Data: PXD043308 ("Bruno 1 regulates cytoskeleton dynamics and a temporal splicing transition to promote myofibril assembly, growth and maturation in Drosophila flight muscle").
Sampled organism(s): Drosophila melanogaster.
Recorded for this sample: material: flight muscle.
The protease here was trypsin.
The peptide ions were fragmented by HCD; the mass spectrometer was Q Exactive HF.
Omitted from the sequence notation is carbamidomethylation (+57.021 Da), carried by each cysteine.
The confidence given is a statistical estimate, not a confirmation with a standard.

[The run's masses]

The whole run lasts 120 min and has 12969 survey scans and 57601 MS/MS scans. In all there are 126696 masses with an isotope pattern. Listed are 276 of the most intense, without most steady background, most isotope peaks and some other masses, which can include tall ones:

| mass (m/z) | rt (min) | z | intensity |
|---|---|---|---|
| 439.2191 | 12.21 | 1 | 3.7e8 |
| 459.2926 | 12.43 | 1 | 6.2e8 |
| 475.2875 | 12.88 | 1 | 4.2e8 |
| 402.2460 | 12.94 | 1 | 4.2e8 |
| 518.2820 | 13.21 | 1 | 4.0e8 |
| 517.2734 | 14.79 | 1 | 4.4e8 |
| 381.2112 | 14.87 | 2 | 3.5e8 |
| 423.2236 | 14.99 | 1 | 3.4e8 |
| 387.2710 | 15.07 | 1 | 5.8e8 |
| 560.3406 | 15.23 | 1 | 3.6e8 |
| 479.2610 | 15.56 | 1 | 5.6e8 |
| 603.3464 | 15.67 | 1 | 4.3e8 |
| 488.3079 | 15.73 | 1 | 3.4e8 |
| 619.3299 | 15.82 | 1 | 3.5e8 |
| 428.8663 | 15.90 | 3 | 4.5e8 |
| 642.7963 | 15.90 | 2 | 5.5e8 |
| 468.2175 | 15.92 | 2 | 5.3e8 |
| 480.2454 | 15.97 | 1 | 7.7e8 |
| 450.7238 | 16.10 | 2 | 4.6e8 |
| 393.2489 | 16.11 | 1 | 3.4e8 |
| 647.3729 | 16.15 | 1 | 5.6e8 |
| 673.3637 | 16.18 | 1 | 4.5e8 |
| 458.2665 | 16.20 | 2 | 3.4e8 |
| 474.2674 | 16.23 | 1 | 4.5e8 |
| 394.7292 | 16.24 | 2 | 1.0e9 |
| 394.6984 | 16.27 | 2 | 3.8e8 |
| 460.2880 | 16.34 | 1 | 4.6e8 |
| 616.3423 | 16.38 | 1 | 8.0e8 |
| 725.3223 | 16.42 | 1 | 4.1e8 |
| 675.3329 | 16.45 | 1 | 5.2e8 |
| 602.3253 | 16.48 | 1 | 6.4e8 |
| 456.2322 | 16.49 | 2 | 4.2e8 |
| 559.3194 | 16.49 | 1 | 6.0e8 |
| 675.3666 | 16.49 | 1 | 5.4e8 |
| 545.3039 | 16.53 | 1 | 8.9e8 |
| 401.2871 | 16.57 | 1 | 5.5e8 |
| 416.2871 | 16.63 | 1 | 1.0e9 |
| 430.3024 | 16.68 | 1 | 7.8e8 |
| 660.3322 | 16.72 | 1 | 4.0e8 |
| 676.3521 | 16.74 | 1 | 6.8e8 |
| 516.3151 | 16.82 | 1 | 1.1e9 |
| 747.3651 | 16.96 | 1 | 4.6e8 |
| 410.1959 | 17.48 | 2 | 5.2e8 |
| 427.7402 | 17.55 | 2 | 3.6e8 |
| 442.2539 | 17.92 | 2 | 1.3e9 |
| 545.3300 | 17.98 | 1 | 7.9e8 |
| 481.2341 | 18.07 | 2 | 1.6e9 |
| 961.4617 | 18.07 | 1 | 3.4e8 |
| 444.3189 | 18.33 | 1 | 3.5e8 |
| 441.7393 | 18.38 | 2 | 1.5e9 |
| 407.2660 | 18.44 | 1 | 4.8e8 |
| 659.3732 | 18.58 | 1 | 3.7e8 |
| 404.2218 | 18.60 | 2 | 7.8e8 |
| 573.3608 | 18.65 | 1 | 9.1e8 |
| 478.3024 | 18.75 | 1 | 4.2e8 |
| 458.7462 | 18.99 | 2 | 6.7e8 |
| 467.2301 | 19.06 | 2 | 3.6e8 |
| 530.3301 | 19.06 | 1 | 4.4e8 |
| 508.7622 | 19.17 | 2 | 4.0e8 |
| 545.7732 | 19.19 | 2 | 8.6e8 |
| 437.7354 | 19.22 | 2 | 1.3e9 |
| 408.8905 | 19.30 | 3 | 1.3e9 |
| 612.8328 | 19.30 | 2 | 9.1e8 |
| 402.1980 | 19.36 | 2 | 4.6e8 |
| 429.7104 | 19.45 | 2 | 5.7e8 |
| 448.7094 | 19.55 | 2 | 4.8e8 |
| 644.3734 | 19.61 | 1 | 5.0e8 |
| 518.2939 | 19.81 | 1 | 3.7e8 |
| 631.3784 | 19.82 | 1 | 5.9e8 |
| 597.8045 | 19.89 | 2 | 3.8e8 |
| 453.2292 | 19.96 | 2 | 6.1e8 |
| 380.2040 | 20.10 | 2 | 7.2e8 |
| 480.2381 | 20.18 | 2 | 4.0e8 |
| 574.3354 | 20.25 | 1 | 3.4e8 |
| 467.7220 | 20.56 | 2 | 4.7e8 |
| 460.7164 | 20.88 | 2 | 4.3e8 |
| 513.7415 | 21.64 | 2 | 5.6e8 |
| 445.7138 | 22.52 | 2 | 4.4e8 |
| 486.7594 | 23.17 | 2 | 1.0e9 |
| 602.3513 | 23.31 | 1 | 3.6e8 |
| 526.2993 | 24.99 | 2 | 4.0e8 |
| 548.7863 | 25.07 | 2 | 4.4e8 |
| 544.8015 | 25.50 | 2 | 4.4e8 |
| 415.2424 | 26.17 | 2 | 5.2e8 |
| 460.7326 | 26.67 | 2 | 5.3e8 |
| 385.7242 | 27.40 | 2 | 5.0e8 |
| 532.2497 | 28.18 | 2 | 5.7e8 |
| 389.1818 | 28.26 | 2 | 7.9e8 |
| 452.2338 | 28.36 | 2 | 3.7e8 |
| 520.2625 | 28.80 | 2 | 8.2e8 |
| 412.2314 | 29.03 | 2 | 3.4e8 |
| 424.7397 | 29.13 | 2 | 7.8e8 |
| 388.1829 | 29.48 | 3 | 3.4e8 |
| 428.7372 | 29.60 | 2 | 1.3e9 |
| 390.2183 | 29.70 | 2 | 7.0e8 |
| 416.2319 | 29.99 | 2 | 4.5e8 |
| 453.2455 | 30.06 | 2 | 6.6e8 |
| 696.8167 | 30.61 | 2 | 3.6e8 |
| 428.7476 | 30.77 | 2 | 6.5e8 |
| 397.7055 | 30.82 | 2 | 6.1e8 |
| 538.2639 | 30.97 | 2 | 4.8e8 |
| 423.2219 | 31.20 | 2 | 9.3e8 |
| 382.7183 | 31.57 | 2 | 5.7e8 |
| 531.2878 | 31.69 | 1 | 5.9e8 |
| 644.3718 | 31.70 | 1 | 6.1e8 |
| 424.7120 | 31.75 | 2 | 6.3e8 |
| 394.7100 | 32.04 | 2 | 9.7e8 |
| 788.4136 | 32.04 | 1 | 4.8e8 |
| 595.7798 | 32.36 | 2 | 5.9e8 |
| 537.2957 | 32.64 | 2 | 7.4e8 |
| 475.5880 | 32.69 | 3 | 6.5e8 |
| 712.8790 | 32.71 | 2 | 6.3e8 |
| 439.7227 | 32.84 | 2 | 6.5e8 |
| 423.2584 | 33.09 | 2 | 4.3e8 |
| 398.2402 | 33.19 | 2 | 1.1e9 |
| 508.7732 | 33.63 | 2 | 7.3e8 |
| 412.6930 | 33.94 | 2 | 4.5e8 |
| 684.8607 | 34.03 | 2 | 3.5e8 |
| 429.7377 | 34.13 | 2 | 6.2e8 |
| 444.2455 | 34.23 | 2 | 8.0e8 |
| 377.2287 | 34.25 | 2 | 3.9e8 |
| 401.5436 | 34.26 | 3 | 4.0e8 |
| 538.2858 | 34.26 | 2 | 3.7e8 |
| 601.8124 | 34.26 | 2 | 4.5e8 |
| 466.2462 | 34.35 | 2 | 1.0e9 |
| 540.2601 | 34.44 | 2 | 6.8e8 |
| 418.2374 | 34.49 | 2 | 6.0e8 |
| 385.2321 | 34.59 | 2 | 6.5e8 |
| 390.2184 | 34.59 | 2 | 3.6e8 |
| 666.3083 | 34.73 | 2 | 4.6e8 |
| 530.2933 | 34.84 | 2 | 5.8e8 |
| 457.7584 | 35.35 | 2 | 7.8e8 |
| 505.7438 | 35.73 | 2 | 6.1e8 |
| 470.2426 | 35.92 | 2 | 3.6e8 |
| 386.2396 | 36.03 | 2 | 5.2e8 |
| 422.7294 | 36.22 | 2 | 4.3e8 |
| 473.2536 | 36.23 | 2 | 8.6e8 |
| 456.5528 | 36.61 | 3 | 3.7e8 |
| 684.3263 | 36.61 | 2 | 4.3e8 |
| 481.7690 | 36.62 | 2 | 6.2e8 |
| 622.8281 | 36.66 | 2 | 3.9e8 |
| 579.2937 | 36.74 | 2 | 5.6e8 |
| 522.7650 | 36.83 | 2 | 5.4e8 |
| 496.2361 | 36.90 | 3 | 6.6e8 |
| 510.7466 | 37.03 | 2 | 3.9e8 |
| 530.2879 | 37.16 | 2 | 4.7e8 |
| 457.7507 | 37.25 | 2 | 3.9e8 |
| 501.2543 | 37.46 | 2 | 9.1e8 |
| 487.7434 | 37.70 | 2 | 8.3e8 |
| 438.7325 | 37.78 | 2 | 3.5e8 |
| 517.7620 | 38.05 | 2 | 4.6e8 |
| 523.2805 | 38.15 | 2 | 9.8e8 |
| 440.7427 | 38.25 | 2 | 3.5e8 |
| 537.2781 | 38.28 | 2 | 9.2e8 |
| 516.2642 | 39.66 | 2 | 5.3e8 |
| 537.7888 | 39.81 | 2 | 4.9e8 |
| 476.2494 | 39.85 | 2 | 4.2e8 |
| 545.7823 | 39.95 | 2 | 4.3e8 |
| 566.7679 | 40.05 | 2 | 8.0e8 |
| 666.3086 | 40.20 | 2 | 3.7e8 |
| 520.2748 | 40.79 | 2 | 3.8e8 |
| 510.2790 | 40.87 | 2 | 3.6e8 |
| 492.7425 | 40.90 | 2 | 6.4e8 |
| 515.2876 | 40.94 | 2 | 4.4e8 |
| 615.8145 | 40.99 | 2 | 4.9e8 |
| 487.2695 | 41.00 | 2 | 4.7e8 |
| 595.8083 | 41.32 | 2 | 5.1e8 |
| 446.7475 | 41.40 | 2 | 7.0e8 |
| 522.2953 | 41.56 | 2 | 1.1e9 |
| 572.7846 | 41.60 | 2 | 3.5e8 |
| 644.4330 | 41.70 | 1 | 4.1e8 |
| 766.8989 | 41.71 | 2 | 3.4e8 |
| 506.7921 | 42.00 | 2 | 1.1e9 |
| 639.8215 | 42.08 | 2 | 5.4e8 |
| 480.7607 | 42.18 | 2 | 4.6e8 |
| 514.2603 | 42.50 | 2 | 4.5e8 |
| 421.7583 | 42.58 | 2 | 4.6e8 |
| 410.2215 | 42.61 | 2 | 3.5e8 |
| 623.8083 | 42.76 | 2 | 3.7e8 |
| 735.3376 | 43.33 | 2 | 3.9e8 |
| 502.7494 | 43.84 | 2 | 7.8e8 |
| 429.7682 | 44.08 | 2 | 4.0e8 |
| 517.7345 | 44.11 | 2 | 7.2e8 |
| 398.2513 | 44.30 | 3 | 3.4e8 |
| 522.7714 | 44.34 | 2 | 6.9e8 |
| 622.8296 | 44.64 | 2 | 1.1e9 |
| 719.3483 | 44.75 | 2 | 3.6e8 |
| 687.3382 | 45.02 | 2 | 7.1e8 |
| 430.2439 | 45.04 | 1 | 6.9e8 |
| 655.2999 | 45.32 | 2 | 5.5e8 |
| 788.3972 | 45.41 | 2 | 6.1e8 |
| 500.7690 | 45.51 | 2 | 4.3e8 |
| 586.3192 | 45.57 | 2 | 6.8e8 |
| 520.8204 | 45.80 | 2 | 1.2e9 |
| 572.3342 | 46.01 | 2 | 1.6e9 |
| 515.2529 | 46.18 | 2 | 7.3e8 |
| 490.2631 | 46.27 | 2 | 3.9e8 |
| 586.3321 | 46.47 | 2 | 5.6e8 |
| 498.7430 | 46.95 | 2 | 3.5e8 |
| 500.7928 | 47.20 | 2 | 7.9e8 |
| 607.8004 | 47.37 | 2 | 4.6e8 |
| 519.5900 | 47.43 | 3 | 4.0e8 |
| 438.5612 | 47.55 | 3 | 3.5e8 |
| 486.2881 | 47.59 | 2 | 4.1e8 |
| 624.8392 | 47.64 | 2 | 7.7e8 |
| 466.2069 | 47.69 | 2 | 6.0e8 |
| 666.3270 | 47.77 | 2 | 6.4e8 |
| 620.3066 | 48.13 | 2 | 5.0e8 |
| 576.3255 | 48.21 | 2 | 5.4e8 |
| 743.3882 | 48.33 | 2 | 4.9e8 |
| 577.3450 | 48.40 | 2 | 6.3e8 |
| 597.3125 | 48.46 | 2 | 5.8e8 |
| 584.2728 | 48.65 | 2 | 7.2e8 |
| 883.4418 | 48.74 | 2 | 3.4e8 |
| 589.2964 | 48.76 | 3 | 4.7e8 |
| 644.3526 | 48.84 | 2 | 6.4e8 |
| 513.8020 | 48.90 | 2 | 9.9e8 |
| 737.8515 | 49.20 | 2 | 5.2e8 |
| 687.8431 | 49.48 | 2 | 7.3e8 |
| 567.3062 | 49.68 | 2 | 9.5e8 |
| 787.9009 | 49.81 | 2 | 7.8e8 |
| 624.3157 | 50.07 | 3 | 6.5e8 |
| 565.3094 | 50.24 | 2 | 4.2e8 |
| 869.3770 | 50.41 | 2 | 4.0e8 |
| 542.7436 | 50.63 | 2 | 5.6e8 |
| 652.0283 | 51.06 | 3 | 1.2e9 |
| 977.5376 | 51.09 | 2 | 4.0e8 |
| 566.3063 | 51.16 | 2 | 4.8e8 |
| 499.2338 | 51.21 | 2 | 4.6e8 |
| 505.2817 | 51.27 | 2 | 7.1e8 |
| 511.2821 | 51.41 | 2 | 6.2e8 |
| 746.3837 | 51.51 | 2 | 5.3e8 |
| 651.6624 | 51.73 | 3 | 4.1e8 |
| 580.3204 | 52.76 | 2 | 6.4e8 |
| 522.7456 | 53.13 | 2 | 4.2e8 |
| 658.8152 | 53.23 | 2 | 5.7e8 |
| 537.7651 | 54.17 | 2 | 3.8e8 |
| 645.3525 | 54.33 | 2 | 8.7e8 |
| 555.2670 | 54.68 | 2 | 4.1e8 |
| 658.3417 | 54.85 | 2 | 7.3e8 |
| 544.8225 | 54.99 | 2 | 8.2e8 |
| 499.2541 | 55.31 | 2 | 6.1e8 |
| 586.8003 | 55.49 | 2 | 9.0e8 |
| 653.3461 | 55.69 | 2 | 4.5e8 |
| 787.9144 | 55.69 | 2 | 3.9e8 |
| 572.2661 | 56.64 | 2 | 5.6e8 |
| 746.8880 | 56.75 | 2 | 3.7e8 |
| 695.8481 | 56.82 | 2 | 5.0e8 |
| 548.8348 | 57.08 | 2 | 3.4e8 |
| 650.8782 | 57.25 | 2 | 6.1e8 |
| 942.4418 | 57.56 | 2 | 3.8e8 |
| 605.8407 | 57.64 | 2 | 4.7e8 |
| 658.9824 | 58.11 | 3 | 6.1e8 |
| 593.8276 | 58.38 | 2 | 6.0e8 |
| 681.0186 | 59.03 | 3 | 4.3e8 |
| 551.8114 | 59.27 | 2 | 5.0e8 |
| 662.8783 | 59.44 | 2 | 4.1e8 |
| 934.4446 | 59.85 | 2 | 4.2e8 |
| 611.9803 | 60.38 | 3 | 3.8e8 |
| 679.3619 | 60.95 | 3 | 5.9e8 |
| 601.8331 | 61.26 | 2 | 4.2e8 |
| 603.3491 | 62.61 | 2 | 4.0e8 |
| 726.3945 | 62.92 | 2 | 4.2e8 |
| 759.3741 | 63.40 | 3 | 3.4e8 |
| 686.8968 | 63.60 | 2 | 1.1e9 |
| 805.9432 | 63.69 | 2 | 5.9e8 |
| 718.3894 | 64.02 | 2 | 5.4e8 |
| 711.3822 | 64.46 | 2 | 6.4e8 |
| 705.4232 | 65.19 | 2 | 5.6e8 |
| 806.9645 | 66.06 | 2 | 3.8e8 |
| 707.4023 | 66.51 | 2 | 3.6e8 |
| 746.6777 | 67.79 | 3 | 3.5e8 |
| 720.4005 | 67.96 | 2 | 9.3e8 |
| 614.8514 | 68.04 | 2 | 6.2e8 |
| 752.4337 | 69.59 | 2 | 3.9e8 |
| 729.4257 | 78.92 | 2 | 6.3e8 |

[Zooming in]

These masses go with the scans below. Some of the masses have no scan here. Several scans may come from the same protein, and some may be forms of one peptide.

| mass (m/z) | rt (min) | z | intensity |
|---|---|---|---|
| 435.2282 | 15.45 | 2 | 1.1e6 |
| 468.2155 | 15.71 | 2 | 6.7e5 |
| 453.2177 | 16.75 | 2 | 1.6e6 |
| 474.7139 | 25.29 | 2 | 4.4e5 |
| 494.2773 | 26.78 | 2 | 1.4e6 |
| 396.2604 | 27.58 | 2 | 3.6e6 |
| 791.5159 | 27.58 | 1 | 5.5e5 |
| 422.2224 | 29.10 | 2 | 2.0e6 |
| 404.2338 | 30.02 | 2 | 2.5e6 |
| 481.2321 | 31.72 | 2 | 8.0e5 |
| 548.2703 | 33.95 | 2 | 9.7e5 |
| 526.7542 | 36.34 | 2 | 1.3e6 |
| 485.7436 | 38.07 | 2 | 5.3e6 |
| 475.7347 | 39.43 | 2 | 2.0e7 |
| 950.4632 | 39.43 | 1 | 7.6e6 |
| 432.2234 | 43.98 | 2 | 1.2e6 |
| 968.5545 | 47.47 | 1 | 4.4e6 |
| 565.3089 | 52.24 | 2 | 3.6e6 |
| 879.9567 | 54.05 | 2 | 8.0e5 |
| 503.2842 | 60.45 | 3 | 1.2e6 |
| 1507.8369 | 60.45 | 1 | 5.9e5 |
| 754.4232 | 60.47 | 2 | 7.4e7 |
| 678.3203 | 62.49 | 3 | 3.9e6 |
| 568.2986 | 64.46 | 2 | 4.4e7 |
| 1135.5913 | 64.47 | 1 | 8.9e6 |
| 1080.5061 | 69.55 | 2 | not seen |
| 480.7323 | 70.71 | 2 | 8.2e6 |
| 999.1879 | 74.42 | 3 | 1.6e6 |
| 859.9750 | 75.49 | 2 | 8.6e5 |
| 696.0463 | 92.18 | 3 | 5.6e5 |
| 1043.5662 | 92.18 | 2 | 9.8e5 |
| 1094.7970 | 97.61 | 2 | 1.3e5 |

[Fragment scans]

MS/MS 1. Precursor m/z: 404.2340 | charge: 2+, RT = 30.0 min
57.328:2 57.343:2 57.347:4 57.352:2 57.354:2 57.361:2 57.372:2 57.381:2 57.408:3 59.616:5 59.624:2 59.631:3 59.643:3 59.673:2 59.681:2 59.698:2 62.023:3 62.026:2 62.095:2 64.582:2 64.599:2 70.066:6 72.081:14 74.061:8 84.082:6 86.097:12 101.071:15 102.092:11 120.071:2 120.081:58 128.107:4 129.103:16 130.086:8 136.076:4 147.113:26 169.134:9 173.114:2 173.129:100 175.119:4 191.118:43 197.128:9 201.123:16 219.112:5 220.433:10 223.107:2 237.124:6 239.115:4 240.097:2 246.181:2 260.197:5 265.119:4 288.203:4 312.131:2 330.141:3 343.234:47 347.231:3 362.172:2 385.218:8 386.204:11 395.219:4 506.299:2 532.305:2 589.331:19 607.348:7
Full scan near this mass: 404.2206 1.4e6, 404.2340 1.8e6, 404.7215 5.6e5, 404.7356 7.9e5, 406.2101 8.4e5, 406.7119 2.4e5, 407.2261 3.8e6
Labelled peaks:
* 147.113 = y1
* 246.181 = y2
* 343.234 = y3
* 506.299 = y4
* 607.348 = y5
* 201.123 = b2
* 129.103 = y1-H2O
* 130.086 = y1-NH3
* 589.331 = y5-H2O
* 74.061 = a1
* 173.129 = a2
* 169.134 = internal PV-CO
* 197.128 = internal PV
* 237.124 = internal TY-CO
* 265.119 = internal TY
* 362.172 = internal TYP
* 70.066 = immonium P
* 72.081 = immonium V
* 84.082 = immonium K-NH3
* 136.076 = immonium Y
Top candidate: TVTYPVK (high)

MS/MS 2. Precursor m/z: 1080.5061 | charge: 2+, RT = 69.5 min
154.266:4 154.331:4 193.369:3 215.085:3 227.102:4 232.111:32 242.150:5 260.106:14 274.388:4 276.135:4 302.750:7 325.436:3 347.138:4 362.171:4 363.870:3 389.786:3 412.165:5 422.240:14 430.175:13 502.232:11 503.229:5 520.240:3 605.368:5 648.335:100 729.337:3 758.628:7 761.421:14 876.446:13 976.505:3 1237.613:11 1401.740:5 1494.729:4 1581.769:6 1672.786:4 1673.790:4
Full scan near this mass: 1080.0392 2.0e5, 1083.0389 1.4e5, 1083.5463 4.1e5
Labelled peaks:
* 422.240 = y3
* 648.335 = y5
* 761.421 = y6
* 876.446 = y7
* 1237.613 = y10
* 1581.769 = y14
* 260.106 = b2
* 347.138 = b3
* 430.175 = b4-H2O
* 232.111 = a2
* 227.102 = internal PE
* 276.135 = internal FQ
* 362.171 = internal DFV
* 502.232 = internal PEFQ
Top candidate: CVSTMSSGIDFVDIPEFQK (high)

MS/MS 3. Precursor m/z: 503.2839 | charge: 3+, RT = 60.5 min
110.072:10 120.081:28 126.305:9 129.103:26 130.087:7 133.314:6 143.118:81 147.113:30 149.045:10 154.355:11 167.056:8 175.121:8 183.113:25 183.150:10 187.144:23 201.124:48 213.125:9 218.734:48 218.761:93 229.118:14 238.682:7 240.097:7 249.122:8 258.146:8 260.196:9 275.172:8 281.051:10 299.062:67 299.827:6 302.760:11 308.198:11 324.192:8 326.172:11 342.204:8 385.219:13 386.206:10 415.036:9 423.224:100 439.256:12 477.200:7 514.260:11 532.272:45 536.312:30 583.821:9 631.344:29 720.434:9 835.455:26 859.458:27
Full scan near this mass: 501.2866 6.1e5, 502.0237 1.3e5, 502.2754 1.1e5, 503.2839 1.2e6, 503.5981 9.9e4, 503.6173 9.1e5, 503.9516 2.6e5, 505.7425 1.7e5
Labelled peaks:
* 147.113 = y1
* 275.172 = y2
* 532.272 = y4
* 631.344 = y5
* 859.458 = y7
* 583.821 = y10²⁺
* 229.118 = b2
* 342.204 = b3
* 439.256 = b4
* 536.312 = b5
* 129.103 = y1-H2O
* 130.087 = y1-NH3
* 258.146 = y2-NH3
* 385.219 = y3-H2O
* 386.206 = y3-NH3
* 514.260 = y4-H2O
* 324.192 = b3-H2O
* 201.124 = a2
* 308.198 = internal LPP
* 326.172 = internal PID
* 423.224 = internal PPID
Top candidate: EVLPPIDLVEQQK (high)

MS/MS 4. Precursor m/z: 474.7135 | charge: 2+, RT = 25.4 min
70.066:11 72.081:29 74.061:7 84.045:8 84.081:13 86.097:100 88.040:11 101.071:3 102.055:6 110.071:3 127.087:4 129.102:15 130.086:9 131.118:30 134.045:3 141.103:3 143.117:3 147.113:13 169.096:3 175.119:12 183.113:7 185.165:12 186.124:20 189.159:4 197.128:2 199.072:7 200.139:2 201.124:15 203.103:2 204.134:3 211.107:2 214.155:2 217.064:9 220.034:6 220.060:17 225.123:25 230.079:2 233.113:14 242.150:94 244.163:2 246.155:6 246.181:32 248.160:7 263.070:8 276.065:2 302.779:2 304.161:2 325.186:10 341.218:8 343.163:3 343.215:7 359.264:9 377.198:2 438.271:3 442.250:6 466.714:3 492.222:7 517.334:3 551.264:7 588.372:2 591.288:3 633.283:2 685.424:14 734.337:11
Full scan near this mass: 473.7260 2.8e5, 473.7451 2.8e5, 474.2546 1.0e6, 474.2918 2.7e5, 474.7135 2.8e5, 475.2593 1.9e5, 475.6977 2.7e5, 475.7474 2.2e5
Labelled peaks:
* 175.119 = y1
* 246.155 = y2
* 377.198 = y3
* 492.222 = y4
* 591.288 = y5
* 230.079 = b2
* 88.040 = a1
* 72.081 = immonium V
* 84.045 = immonium Q-NH3
* 101.071 = immonium Q
Top candidate: DNQVDMAR (fairly high)

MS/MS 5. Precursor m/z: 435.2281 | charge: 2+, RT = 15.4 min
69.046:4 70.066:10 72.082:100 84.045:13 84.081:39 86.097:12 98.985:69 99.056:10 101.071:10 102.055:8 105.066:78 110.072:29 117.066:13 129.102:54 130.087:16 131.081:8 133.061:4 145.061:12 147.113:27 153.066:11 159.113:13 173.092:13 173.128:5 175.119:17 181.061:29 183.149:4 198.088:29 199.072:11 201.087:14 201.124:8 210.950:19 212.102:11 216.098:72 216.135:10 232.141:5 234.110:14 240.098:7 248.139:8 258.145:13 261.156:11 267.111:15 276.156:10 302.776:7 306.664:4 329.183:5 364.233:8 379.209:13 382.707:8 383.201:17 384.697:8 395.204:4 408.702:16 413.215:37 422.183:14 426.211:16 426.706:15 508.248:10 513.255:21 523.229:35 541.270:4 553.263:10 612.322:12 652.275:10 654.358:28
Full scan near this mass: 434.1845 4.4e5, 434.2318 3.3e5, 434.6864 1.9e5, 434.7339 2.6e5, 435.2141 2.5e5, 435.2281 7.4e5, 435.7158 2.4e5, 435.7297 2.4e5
Labelled peaks:
* 147.113 = y1
* 276.156 = y2
* 413.215 = y3
* 541.270 = y4
* 654.358 = y5
* 216.098 = b2
* 329.183 = b3
* 129.102 = y1-H2O
* 130.087 = y1-NH3
* 258.145 = y2-H2O
* 395.204 = y3-H2O
* 382.707 = y6-H2O²⁺
* 383.201 = y6-NH3²⁺
* 198.088 = b2-H2O
* 199.072 = b2-NH3
* 379.209 = internal LQH
* 508.248 = internal LQHE
* 84.045 = immonium E-H2O
* 84.081 = immonium K-NH3
* 86.097 = immonium L/I
* 101.071 = immonium Q
* 102.055 = immonium E
* 110.072 = immonium H
Top candidate: SQLQHEK (high)

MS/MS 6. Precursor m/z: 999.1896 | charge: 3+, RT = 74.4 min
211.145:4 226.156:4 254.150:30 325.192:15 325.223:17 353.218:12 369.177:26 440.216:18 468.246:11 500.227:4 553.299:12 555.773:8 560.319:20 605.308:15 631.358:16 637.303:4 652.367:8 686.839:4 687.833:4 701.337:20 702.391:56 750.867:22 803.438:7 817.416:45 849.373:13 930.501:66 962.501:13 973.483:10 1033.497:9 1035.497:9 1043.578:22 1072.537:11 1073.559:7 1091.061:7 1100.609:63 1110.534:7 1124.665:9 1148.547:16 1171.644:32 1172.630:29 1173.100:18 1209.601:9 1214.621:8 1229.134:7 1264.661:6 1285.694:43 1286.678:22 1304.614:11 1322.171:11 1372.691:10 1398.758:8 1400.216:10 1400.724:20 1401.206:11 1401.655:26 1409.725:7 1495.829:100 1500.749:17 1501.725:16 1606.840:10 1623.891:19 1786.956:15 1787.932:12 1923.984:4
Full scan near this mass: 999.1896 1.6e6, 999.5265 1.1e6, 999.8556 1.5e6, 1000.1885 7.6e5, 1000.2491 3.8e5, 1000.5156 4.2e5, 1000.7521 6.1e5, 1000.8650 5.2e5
Labelled peaks:
* 560.319 = y5
* 631.358 = y6
* 702.391 = y7
* 817.416 = y8
* 930.501 = y9
* 1043.578 = y10
* 1100.609 = y11
* 1171.644 = y12
* 1285.694 = y13
* 1398.758 = y14
* 1495.829 = y15
* 1623.891 = y16
* 1786.956 = y17
* 1923.984 = y18
* 962.501 = y18²⁺
* 1091.061 = y20²⁺
* 1229.134 = y22²⁺
* 1264.661 = y23²⁺
* 1322.171 = y24²⁺
* 1400.216 = y26²⁺
* 254.150 = b3
* 353.218 = b4
* 468.246 = b5
* 652.367 = b7
* 1072.537 = b10
* 1209.601 = b11
* 605.308 = b11²⁺
* 1372.691 = b12
* 686.839 = b12²⁺
* 1500.749 = b13
* 750.867 = b13²⁺
* 1606.840 = y16-NH3
* 803.438 = y16-H2O²⁺
* 226.156 = a3
* 325.223 = a4
* 211.145 = internal PL
* 369.177 = internal PGVD
* 440.216 = internal PGVDA
* 500.227 = internal AHYQ
* 553.299 = internal PGVDAI
* 1400.724 = y26²⁺ 13C
Top candidate: VPGVDAIYWAHYQPLNAGILDAAGSQLR (high)

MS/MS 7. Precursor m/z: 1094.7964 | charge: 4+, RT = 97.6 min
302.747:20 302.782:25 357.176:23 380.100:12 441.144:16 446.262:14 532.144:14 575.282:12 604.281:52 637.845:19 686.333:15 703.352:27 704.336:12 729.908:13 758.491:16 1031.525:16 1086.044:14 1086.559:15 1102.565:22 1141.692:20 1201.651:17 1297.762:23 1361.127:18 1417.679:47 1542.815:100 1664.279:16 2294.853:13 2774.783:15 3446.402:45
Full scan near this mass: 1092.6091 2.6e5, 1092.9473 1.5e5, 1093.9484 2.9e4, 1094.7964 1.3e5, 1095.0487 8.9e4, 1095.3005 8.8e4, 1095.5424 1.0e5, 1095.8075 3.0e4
Labelled peaks: none made
Top candidate: unassigned

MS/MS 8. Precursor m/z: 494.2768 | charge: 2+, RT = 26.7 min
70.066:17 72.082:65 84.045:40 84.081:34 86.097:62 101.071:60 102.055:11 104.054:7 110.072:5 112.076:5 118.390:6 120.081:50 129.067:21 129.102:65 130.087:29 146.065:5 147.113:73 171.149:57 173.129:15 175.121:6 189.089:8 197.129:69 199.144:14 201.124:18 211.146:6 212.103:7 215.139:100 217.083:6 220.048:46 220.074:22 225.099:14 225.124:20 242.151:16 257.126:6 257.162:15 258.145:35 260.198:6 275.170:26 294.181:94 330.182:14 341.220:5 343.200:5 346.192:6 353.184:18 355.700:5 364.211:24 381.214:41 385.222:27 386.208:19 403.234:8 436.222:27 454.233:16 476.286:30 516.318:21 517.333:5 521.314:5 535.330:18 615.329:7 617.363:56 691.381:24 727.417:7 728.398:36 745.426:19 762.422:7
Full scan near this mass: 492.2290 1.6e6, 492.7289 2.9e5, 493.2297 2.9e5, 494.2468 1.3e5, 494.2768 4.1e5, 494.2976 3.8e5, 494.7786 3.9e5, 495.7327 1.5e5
Labelled peaks:
* 147.113 = y1
* 275.170 = y2
* 403.234 = y3
* 516.318 = y4
* 617.363 = y5
* 745.426 = y6
* 129.102 = y1-H2O
* 130.087 = y1-NH3
* 257.162 = y2-H2O
* 258.145 = y2-NH3
* 385.222 = y3-H2O
* 386.208 = y3-NH3
* 727.417 = y6-H2O
* 728.398 = y6-NH3
* 364.211 = y6-H2O²⁺
* 225.124 = b2-H2O
* 353.184 = b3-H2O
* 454.233 = b4-H2O
* 102.055 = a1
* 215.139 = a2
* 343.200 = a3
* 84.045 = immonium E-H2O
* 84.081 = immonium K-NH3
* 86.097 = immonium L/I
* 101.071 = immonium Q
Top candidate: EIQTLQQK (high)

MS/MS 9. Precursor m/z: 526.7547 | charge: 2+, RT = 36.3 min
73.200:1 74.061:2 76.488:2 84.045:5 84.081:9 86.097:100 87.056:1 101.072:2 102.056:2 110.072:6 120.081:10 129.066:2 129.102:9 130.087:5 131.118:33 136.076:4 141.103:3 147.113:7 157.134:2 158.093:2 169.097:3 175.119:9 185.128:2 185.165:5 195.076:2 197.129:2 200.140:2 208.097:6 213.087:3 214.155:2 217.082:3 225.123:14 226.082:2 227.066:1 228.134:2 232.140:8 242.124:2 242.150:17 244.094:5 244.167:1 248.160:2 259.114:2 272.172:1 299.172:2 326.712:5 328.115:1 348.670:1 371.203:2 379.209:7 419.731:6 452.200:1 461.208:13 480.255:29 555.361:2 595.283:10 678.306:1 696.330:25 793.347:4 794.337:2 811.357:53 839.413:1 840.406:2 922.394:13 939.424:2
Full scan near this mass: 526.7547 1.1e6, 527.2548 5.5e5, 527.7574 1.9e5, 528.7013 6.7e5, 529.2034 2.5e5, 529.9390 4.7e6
Labelled peaks:
* 175.119 = y1
* 232.140 = y2
* 379.209 = y3
* 480.255 = y4
* 595.283 = y5
* 696.330 = y6
* 348.670 = y6²⁺
* 811.357 = y7
* 939.424 = y8
* 242.150 = b2
* 158.093 = y1-NH3
* 793.347 = y7-H2O
* 794.337 = y7-NH3
* 922.394 = y8-NH3
* 461.208 = y8-H2O²⁺
* 225.123 = b2-NH3
* 214.155 = a2
* 217.082 = internal DT
* 244.094 = internal QD
* 74.061 = immonium T
* 84.045 = immonium Q-NH3
* 86.097 = immonium L/I
* 101.072 = immonium Q
* 120.081 = immonium F
Top candidate: LQDTDTFGR (high)

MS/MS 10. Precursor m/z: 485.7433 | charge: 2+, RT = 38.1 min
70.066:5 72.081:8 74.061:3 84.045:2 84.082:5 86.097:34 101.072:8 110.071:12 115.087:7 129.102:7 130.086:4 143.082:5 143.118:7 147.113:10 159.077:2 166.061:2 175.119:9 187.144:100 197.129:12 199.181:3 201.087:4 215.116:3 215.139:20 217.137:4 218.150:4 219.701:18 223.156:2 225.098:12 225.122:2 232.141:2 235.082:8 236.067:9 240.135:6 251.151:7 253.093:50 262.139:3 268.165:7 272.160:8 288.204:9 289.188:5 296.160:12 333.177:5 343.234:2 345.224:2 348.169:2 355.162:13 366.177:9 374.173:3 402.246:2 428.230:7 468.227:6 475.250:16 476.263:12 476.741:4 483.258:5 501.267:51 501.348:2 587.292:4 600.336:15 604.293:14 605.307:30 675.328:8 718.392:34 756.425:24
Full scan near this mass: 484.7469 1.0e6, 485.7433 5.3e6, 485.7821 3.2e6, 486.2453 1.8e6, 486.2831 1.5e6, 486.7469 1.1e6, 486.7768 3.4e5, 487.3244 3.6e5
Labelled peaks:
* 147.113 = y1
* 218.150 = y2
* 289.188 = y3
* 475.250 = y5
* 604.293 = y6
* 675.328 = y7
* 225.122 = b2
* 296.160 = b3
* 129.102 = y1-H2O
* 130.086 = y1-NH3
* 272.160 = y3-NH3
* 84.045 = a1
* 197.129 = a2
* 268.165 = a3
* 476.741 = p-H2O²⁺
* 84.082 = immonium K-NH3
* 86.097 = immonium L/I
* 101.072 = immonium Q
Top candidate: [Gln->pyro-Glu]-QLAAEGEAAK (fairly high)
Likely co-fragmented peptide: TLGVVPAADK (2+, m/z 485.78): b2 215.139, y2 262.139, y3 333.177, y5 501.267, y6 600.336, y8 756.425

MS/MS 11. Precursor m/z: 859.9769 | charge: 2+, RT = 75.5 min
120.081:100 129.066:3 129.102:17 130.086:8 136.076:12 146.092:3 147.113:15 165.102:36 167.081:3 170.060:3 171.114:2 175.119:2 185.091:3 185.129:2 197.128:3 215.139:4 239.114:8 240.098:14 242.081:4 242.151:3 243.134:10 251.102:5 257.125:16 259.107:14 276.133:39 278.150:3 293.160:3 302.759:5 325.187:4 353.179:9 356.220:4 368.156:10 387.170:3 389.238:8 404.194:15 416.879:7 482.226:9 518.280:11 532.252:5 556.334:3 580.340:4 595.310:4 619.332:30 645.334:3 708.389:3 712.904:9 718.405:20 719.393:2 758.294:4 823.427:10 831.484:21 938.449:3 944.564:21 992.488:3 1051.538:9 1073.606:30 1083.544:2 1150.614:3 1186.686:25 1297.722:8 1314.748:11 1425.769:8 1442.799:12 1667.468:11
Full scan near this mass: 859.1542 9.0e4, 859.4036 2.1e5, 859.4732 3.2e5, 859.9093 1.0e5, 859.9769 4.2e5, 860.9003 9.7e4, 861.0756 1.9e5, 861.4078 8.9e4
Labelled peaks:
* 147.113 = y1
* 389.238 = y3
* 518.280 = y4
* 619.332 = y5
* 718.405 = y6
* 831.484 = y7
* 944.564 = y8
* 1073.606 = y9
* 1186.686 = y10
* 1314.748 = y11
* 276.133 = b2
* 404.194 = b3
* 532.252 = b4
* 645.334 = b5
* 1442.799 = b12
* 129.102 = y1-H2O
* 130.086 = y1-NH3
* 1297.722 = y11-NH3
* 712.904 = y12-H2O²⁺
* 259.107 = b2-NH3
* 387.170 = b3-NH3
* 1425.769 = b12-NH3
* 215.139 = internal LE-CO
* 242.151 = internal QL
* 243.134 = internal LE
* 257.125 = internal QQ
* 356.220 = internal LEL
* 120.081 = immonium F
Top candidate: FQQQLELLVTELEK picked at isotope +1 (high)

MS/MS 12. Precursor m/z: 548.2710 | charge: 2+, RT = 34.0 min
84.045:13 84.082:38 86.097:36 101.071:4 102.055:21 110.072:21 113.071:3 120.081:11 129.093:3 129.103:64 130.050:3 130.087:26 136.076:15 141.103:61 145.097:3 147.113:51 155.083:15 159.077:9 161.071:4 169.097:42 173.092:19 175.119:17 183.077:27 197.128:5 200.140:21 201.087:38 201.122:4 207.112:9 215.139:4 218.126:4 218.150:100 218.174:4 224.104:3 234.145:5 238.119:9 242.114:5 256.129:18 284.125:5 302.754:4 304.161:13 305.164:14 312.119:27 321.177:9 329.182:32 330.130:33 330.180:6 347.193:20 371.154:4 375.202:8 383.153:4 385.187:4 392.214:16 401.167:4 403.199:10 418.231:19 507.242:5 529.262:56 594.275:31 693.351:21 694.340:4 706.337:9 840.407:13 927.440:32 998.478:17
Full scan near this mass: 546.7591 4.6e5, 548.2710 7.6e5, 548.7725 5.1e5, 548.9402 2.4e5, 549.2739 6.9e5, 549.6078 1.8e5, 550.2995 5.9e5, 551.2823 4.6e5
Labelled peaks:
* 147.113 = y1
* 234.145 = y2
* 321.177 = y3
* 392.214 = y4
* 507.242 = y5
* 594.275 = y6
* 693.351 = y7
* 840.407 = y8
* 927.440 = y9
* 998.478 = y10
* 169.097 = b2
* 256.129 = b3
* 403.199 = b4
* 129.103 = y1-H2O
* 130.087 = y1-NH3
* 238.119 = b3-H2O
* 385.187 = b4-H2O
* 141.103 = a2
* 375.202 = a4
* 84.082 = immonium K-NH3
* 120.081 = immonium F
Top candidate: PASFVSDASSK (high)

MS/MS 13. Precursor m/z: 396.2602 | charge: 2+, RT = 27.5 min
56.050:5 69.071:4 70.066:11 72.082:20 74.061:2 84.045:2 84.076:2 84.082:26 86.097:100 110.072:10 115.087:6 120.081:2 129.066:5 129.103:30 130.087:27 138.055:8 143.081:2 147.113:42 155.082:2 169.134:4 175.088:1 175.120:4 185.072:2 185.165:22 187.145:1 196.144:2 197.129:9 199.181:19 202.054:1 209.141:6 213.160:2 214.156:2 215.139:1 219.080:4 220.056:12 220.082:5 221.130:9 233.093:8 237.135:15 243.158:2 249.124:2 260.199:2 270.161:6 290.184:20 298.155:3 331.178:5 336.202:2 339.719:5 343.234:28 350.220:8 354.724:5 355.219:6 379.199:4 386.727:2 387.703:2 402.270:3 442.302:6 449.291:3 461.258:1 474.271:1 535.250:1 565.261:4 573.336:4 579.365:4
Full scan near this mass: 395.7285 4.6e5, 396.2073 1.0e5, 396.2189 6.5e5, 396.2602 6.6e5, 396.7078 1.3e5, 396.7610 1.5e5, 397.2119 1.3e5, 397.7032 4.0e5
Labelled peaks:
* 147.113 = y1
* 343.234 = y3
* 442.302 = y4
* 579.365 = y5
* 290.184 = y5²⁺
* 339.719 = y6²⁺
* 213.160 = b2
* 350.220 = b3
* 449.291 = b4
* 129.103 = y1-H2O
* 130.087 = y1-NH3
* 185.165 = a2
* 169.134 = internal VP-CO
* 197.129 = internal VP
* 209.141 = internal VH-CO
* 237.135 = internal VH
* 336.202 = internal VHV
* 70.066 = immonium P
* 72.082 = immonium V
* 84.082 = immonium K-NH3
* 86.097 = immonium L/I
* 110.072 = immonium H
Top candidate: IVHVPVK (high)

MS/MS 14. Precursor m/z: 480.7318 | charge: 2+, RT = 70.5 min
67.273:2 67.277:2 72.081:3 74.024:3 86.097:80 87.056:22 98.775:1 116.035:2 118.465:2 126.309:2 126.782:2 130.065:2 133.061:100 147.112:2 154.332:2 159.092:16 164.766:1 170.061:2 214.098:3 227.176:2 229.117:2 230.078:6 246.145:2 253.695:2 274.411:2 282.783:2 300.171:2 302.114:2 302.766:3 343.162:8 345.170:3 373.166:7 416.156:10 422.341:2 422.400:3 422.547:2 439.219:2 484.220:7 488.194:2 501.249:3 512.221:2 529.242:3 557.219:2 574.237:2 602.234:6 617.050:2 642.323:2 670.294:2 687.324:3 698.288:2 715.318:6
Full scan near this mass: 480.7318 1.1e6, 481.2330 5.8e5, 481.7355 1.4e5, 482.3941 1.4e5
Labelled peaks:
* 133.061 = y1
* 246.145 = y2
* 373.166 = b2
* 488.194 = b3
* 602.234 = b4
* 715.318 = b5
* 116.035 = y1-NH3
* 229.117 = y2-NH3
* 698.288 = b5-NH3
* 345.170 = a2
* 574.237 = a4
* 687.324 = a5
* 227.176 = internal LL
* 230.078 = internal DN
* 302.114 = internal WD
* 343.162 = internal DNL
* 416.156 = internal WDN
* 529.242 = internal WDNL
* 86.097 = immonium L/I
* 87.056 = immonium N
* 159.092 = immonium W
Top candidate: WWDNLLN (high)

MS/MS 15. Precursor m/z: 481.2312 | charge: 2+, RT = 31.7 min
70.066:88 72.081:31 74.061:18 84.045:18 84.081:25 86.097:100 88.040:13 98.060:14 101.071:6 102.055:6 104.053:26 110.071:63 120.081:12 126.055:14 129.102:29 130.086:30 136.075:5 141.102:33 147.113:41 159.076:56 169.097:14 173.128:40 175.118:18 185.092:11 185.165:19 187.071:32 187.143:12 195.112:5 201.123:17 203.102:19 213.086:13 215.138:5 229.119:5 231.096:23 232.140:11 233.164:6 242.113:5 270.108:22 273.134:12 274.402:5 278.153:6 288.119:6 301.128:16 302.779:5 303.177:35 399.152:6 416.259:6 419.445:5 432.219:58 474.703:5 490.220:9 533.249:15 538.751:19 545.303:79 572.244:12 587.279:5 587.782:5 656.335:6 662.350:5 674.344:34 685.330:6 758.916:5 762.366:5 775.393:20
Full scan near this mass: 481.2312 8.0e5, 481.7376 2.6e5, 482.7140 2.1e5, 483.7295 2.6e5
Labelled peaks:
* 175.118 = y1
* 232.140 = y2
* 303.177 = y3
* 432.219 = y4
* 545.303 = y5
* 674.344 = y6
* 775.393 = y7
* 187.071 = b2
* 288.119 = b3
* 656.335 = y6-H2O
* 270.108 = b3-H2O
* 399.152 = b4-H2O
* 88.040 = a1
* 159.076 = a2
* 74.061 = immonium T
* 84.045 = immonium E-H2O
* 86.097 = immonium L/I
* 102.055 = immonium E
Top candidate: DATELEAGR (high)

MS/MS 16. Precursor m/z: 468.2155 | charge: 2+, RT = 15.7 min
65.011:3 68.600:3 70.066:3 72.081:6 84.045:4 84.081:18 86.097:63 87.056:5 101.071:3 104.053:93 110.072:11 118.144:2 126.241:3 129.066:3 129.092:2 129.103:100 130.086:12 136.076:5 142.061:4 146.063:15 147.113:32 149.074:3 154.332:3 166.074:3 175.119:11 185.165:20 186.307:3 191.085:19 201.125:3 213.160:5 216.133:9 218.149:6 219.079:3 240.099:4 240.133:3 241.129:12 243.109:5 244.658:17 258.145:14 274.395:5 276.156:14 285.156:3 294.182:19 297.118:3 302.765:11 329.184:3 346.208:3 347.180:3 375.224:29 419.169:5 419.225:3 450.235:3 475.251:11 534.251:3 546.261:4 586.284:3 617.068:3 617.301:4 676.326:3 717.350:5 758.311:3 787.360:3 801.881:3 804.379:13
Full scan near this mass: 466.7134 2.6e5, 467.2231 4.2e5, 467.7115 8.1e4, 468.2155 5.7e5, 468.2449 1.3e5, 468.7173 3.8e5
Labelled peaks:
* 147.113 = y1
* 218.149 = y2
* 346.208 = y3
* 475.251 = y4
* 717.350 = y6
* 804.379 = y7
* 219.079 = b2
* 129.103 = y1-H2O
* 130.086 = y1-NH3
* 201.125 = y2-NH3
* 329.184 = y3-NH3
* 586.284 = y5-NH3
* 787.360 = y7-NH3
* 191.085 = a2
* 84.045 = immonium E-H2O
* 84.081 = immonium K-NH3
* 87.056 = immonium N
* 101.071 = immonium Q
* 104.053 = immonium M
Top candidate: MSNQEQAK (high)

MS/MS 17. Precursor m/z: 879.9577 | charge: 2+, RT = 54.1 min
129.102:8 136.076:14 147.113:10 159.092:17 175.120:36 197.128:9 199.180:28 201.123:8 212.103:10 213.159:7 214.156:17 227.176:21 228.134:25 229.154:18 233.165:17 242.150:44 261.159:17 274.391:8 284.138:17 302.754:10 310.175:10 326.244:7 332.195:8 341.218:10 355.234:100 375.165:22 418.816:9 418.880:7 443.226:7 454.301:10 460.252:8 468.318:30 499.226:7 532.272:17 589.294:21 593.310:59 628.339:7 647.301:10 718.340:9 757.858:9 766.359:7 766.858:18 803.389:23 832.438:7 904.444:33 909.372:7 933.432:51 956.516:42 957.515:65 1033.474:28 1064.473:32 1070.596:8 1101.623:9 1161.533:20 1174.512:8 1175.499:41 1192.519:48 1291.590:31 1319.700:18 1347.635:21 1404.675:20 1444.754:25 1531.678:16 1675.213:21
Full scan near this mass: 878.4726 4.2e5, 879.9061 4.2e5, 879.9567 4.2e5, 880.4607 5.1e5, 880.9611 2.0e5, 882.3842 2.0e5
Labelled peaks:
* 147.113 = y1
* 332.195 = y3
* 460.252 = y4
* 589.294 = y5
* 718.340 = y6
* 933.432 = y8
* 1064.473 = y9
* 1192.519 = y10
* 1291.590 = y11
* 1404.675 = y12
* 766.858 = y13²⁺
* 227.176 = b2
* 355.234 = b3
* 468.318 = b4
* 129.102 = y1-H2O
* 201.123 = y2-NH3
* 443.226 = y4-NH3
* 1174.512 = y10-H2O
* 1175.499 = y10-NH3
* 757.858 = y13-H2O²⁺
* 199.180 = a2
* 341.218 = internal QLV
* 454.301 = internal LQLV
Top candidate: LLQLVQMSQEEQNAK (high)

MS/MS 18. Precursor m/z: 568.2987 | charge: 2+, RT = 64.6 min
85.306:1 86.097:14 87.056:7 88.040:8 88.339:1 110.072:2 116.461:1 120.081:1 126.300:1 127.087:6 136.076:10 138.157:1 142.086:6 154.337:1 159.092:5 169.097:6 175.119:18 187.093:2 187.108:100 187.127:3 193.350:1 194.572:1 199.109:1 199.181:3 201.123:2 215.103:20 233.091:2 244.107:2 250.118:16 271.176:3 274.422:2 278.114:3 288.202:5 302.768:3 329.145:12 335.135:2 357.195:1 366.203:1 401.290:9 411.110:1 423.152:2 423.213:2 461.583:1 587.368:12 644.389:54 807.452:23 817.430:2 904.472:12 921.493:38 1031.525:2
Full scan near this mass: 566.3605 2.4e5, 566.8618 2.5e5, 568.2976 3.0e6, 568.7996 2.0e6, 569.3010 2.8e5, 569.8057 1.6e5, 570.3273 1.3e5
Labelled peaks:
* 175.119 = y1
* 288.202 = y2
* 401.290 = y3
* 587.368 = y4
* 644.389 = y5
* 807.452 = y6
* 921.493 = y7
* 215.103 = b2
* 329.145 = b3
* 271.176 = y2-NH3
* 904.472 = y7-NH3
* 88.040 = a1
* 187.108 = a2
* 244.107 = internal GW
* 250.118 = internal NY-CO
* 278.114 = internal NY
* 335.135 = internal NYG
* 357.195 = internal GWL
* 86.097 = immonium L/I
* 87.056 = immonium N
* 136.076 = immonium Y
* 159.092 = immonium W
Top candidate: DVNYGWLLR (high)

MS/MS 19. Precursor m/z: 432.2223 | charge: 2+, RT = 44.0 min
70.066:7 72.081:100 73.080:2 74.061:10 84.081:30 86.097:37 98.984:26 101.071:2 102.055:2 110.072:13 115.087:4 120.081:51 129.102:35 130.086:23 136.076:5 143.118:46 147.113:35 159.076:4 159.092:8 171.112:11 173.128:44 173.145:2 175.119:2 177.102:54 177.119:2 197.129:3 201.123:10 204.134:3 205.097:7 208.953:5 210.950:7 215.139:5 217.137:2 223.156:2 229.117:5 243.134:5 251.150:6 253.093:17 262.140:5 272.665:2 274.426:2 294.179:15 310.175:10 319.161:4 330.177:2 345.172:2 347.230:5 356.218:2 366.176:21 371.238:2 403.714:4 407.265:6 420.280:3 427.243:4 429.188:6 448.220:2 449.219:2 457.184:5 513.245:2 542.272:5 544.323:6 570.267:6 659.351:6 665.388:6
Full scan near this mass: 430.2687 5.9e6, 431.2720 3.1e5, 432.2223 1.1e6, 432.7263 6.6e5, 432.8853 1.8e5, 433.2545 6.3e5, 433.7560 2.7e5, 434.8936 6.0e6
Labelled peaks:
* 147.113 = y1
* 294.179 = y2
* 407.265 = y3
* 544.323 = y4
* 272.665 = y4²⁺
* 659.351 = y5
* 330.177 = y5²⁺
* 403.714 = y6²⁺
* 205.097 = b2
* 457.184 = b4
* 570.267 = b5
* 129.102 = y1-H2O
* 130.086 = y1-NH3
* 177.102 = a2
* 429.188 = a4
* 542.272 = a5
* 366.176 = internal DHL
* 513.245 = internal FDHL
* 84.081 = immonium K-NH3
* 86.097 = immonium L/I
* 110.072 = immonium H
* 120.081 = immonium F
Top candidate: GFDHLFK (high)

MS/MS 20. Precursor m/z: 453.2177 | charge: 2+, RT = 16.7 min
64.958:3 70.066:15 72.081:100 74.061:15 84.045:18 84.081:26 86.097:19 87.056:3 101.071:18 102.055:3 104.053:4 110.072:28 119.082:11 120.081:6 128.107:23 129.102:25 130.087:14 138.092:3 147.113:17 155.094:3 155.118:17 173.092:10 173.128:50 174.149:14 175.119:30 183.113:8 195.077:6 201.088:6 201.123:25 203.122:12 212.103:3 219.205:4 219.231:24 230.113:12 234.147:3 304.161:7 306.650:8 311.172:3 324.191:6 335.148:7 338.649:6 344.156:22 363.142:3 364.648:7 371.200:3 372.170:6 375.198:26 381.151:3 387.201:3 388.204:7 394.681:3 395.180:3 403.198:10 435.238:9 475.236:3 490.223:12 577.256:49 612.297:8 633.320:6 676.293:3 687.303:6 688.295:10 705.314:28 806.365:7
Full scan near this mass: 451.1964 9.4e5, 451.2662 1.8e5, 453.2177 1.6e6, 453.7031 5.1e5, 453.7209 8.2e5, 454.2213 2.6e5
Labelled peaks:
* 175.119 = y1
* 304.161 = y2
* 375.198 = y3
* 490.223 = y4
* 577.256 = y5
* 705.314 = y6
* 806.365 = y7
* 201.123 = b2
* 687.303 = y6-H2O
* 688.295 = y6-NH3
* 344.156 = y6-H2O²⁺
* 394.681 = y7-H2O²⁺
* 183.113 = b2-H2O
* 311.172 = b3-H2O
* 173.128 = a2
* 173.092 = internal AE-CO
* 201.088 = internal AE
* 212.103 = internal TQ-H2O
* 230.113 = internal TQ
* 72.081 = immonium V
* 74.061 = immonium T
* 84.045 = immonium E-H2O
* 101.071 = immonium Q
* 102.055 = immonium E
Top candidate: VTQSDAER (high)

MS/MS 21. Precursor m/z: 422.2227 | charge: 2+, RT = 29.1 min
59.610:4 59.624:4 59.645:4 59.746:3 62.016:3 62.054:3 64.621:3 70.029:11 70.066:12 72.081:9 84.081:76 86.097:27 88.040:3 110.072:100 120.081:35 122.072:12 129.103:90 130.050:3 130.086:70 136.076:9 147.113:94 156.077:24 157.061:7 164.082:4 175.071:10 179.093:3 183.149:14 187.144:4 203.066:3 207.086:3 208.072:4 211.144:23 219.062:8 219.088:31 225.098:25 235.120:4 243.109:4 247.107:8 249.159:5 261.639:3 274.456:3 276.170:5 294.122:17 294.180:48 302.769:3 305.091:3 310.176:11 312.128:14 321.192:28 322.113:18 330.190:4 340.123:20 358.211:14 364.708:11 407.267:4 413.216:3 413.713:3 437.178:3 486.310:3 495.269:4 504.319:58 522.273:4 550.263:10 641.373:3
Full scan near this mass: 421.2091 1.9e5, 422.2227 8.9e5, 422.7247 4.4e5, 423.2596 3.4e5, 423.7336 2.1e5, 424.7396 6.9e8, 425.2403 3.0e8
Labelled peaks:
* 147.113 = y1
* 294.180 = y2
* 407.267 = y3
* 504.319 = y4
* 641.373 = y5
* 321.192 = y5²⁺
* 364.708 = y6²⁺
* 203.066 = b2
* 340.123 = b3
* 437.178 = b4
* 550.263 = b5
* 129.103 = y1-H2O
* 130.086 = y1-NH3
* 276.170 = y2-H2O
* 486.310 = y4-H2O
* 322.113 = b3-H2O
* 88.040 = a1
* 175.071 = a2
* 312.128 = a3
* 413.216 = p-H2O²⁺
* 413.713 = p-NH3²⁺
* 183.149 = internal PL-CO
* 207.086 = internal SH-H2O
* 211.144 = internal PL
* 225.098 = internal SH
* 235.120 = internal HP
* 358.211 = internal PLF
* 495.269 = internal HPLF
* 70.066 = immonium P
* 84.081 = immonium K-NH3
* 86.097 = immonium L/I
* 110.072 = immonium H
* 120.081 = immonium F
Top candidate: N[Deamidated]SHPLFK (high)

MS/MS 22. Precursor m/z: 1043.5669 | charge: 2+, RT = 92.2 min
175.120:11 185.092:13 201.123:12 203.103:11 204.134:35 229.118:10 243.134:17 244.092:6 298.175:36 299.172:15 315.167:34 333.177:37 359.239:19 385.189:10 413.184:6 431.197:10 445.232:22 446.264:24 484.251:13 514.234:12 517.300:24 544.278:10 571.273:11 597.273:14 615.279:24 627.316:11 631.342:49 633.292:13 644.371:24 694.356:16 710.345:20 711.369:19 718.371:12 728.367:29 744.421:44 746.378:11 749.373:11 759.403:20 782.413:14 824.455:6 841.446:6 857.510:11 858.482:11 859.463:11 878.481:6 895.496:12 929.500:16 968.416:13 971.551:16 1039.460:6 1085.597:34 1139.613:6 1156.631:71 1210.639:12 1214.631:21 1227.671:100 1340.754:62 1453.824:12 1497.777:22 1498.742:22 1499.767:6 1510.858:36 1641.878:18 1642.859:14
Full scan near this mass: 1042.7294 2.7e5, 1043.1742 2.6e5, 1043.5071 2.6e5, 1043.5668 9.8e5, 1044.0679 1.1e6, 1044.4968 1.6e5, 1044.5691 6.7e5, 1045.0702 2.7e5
Labelled peaks:
* 204.134 = y2
* 333.177 = y3
* 446.264 = y4
* 517.300 = y5
* 631.342 = y6
* 744.421 = y7
* 857.510 = y8
* 971.551 = y9
* 1085.597 = y10
* 1156.631 = y11
* 1227.671 = y12
* 1340.754 = y13
* 1510.858 = y15
* 203.103 = b2
* 445.232 = b4
* 633.292 = b6
* 746.378 = b7
* 859.463 = b8
* 315.167 = y3-H2O
* 1139.613 = y11-NH3
* 1210.639 = y12-NH3
* 185.092 = b2-H2O
* 298.175 = b3-H2O
* 615.279 = b6-H2O
* 728.367 = b7-H2O
* 841.446 = b8-H2O
* 243.134 = internal IE
* 299.172 = internal LNA
* 431.197 = internal IEMG
Top candidate: TTIEMGLLAANNILNAIEGK (high)

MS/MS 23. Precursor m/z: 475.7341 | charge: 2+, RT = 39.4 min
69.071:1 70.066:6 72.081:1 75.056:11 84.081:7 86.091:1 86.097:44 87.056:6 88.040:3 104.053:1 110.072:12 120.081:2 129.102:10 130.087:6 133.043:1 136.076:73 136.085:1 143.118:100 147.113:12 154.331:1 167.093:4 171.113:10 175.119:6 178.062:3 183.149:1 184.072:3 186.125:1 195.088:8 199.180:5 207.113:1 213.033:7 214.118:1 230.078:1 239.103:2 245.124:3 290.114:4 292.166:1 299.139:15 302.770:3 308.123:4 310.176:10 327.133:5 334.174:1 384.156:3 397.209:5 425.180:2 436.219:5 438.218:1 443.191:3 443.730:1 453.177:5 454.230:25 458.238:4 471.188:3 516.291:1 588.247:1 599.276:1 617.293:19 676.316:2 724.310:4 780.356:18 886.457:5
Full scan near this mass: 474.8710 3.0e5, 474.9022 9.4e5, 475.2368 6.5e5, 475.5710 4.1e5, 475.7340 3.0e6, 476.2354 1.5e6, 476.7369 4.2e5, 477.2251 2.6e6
Labelled peaks:
* 147.113 = y1
* 310.176 = y2
* 397.209 = y3
* 454.230 = y4
* 617.293 = y5
* 780.356 = y6
* 171.113 = b2
* 334.174 = b3
* 129.102 = y1-H2O
* 130.087 = y1-NH3
* 292.166 = y2-H2O
* 436.219 = y4-H2O
* 599.276 = y5-H2O
* 438.218 = y7-H2O²⁺
* 143.118 = a2
* 290.114 = internal YGS-H2O
* 299.139 = internal YY-CO
* 308.123 = internal YGS
* 327.133 = internal YY
* 384.156 = internal YYG
* 471.188 = internal YYGS
* 84.081 = immonium K-NH3
* 86.097 = immonium L/I
* 136.076 = immonium Y
Top candidate: GIYYGSYK (high)

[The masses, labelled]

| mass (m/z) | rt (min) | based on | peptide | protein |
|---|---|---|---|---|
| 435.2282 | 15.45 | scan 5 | SQLQHEK | brp |
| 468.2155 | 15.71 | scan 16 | MSNQEQAK | brp |
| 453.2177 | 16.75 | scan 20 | VTQSDAER | a variant or close relative of brp |
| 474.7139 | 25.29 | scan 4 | DNQVDMAR | brp |
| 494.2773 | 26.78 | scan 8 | EIQTLQQK | brp |
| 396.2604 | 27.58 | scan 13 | IVHVPVK | Vajk2 |
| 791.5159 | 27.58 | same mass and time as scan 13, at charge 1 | IVHVPVK | Vajk2 |
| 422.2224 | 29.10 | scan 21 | N[Deamidated]SHPLFK | mt:Cyt-b |
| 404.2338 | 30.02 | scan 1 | TVTYPVK | Vajk2 |
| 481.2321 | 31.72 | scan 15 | DATELEAGR | brp |
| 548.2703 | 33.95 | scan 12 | PASFVSDASSK | eIF2gamma |
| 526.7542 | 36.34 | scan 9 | LQDTDTFGR | brp |
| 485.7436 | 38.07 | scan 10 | [Gln->pyro-Glu]-QLAAEGEAAK | ND-B14.5A |
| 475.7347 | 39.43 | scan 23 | GIYYGSYK | mt:Cyt-b |
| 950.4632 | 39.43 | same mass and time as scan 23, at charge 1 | GIYYGSYK | mt:Cyt-b |
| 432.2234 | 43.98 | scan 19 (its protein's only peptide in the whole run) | GFDHLFK | Rab35 (rests on one peptide) |
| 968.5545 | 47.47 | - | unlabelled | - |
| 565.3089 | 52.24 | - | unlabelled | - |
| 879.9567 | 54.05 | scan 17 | LLQLVQMSQEEQNAK | brp |
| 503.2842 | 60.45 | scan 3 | EVLPPIDLVEQQK | ND-B14.5A |
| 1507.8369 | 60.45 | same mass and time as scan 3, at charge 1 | EVLPPIDLVEQQK | ND-B14.5A |
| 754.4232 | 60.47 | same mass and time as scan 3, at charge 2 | EVLPPIDLVEQQK | ND-B14.5A |
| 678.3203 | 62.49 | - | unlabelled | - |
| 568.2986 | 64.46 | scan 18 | DVNYGWLLR | mt:Cyt-b |
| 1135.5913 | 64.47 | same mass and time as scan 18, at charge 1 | DVNYGWLLR | mt:Cyt-b |
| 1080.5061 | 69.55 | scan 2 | CVSTMSSGIDFVDIPEFQK | Glyoxylate reductase/hydroxypyruvate reductase (Q9VII9) |
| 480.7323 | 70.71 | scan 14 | WWDNLLN | mt:Cyt-b |
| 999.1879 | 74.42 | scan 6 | VPGVDAIYWAHYQPLNAGILDAAGSQLR | Glyoxylate reductase/hydroxypyruvate reductase (Q9VII9) |
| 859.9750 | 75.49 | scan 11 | FQQQLELLVTELEK picked at isotope +1 | brp |
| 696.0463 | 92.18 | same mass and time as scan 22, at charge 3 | TTIEMGLLAANNILNAIEGK | Glyoxylate reductase/hydroxypyruvate reductase (Q9VII9) |
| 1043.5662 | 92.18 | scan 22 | TTIEMGLLAANNILNAIEGK | Glyoxylate reductase/hydroxypyruvate reductase (Q9VII9) |
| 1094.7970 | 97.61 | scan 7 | unlabelled | - |

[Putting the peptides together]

- Scans 1 and 13: 2 peptides of RH04334p (Vajk2, Q8SZM2). These scans cover residues 107-113 and 125-131 of its 270 residues.
- Scans 2, 6 and 22: 3 peptides of Glyoxylate reductase/hydroxypyruvate reductase (CCG31673, Q9VII9). These scans cover residues 49-95 and 300-319 of its 326 residues.
- Scans 3 and 10: 2 peptides of NADH dehydrogenase [ubiquinone] 1 alpha subcomplex subunit 7 (ND-B14.5A, Q8SYB3). These scans cover residues 65-87 of its 103 residues.
- Scans 4, 5, 8, 9, 11, 15, 16, 17 and 20: 9 peptides of Bruchpilot, isoform N (brp, A0ACD4DAP6) or of its close relatives.
- Scans 14, 18, 21 and 23: 4 peptides of Cytochrome b (mt:Cyt-b, P18935). These scans cover residues 7-13, 73-81, 102-109 and 372-378 of its 378 residues.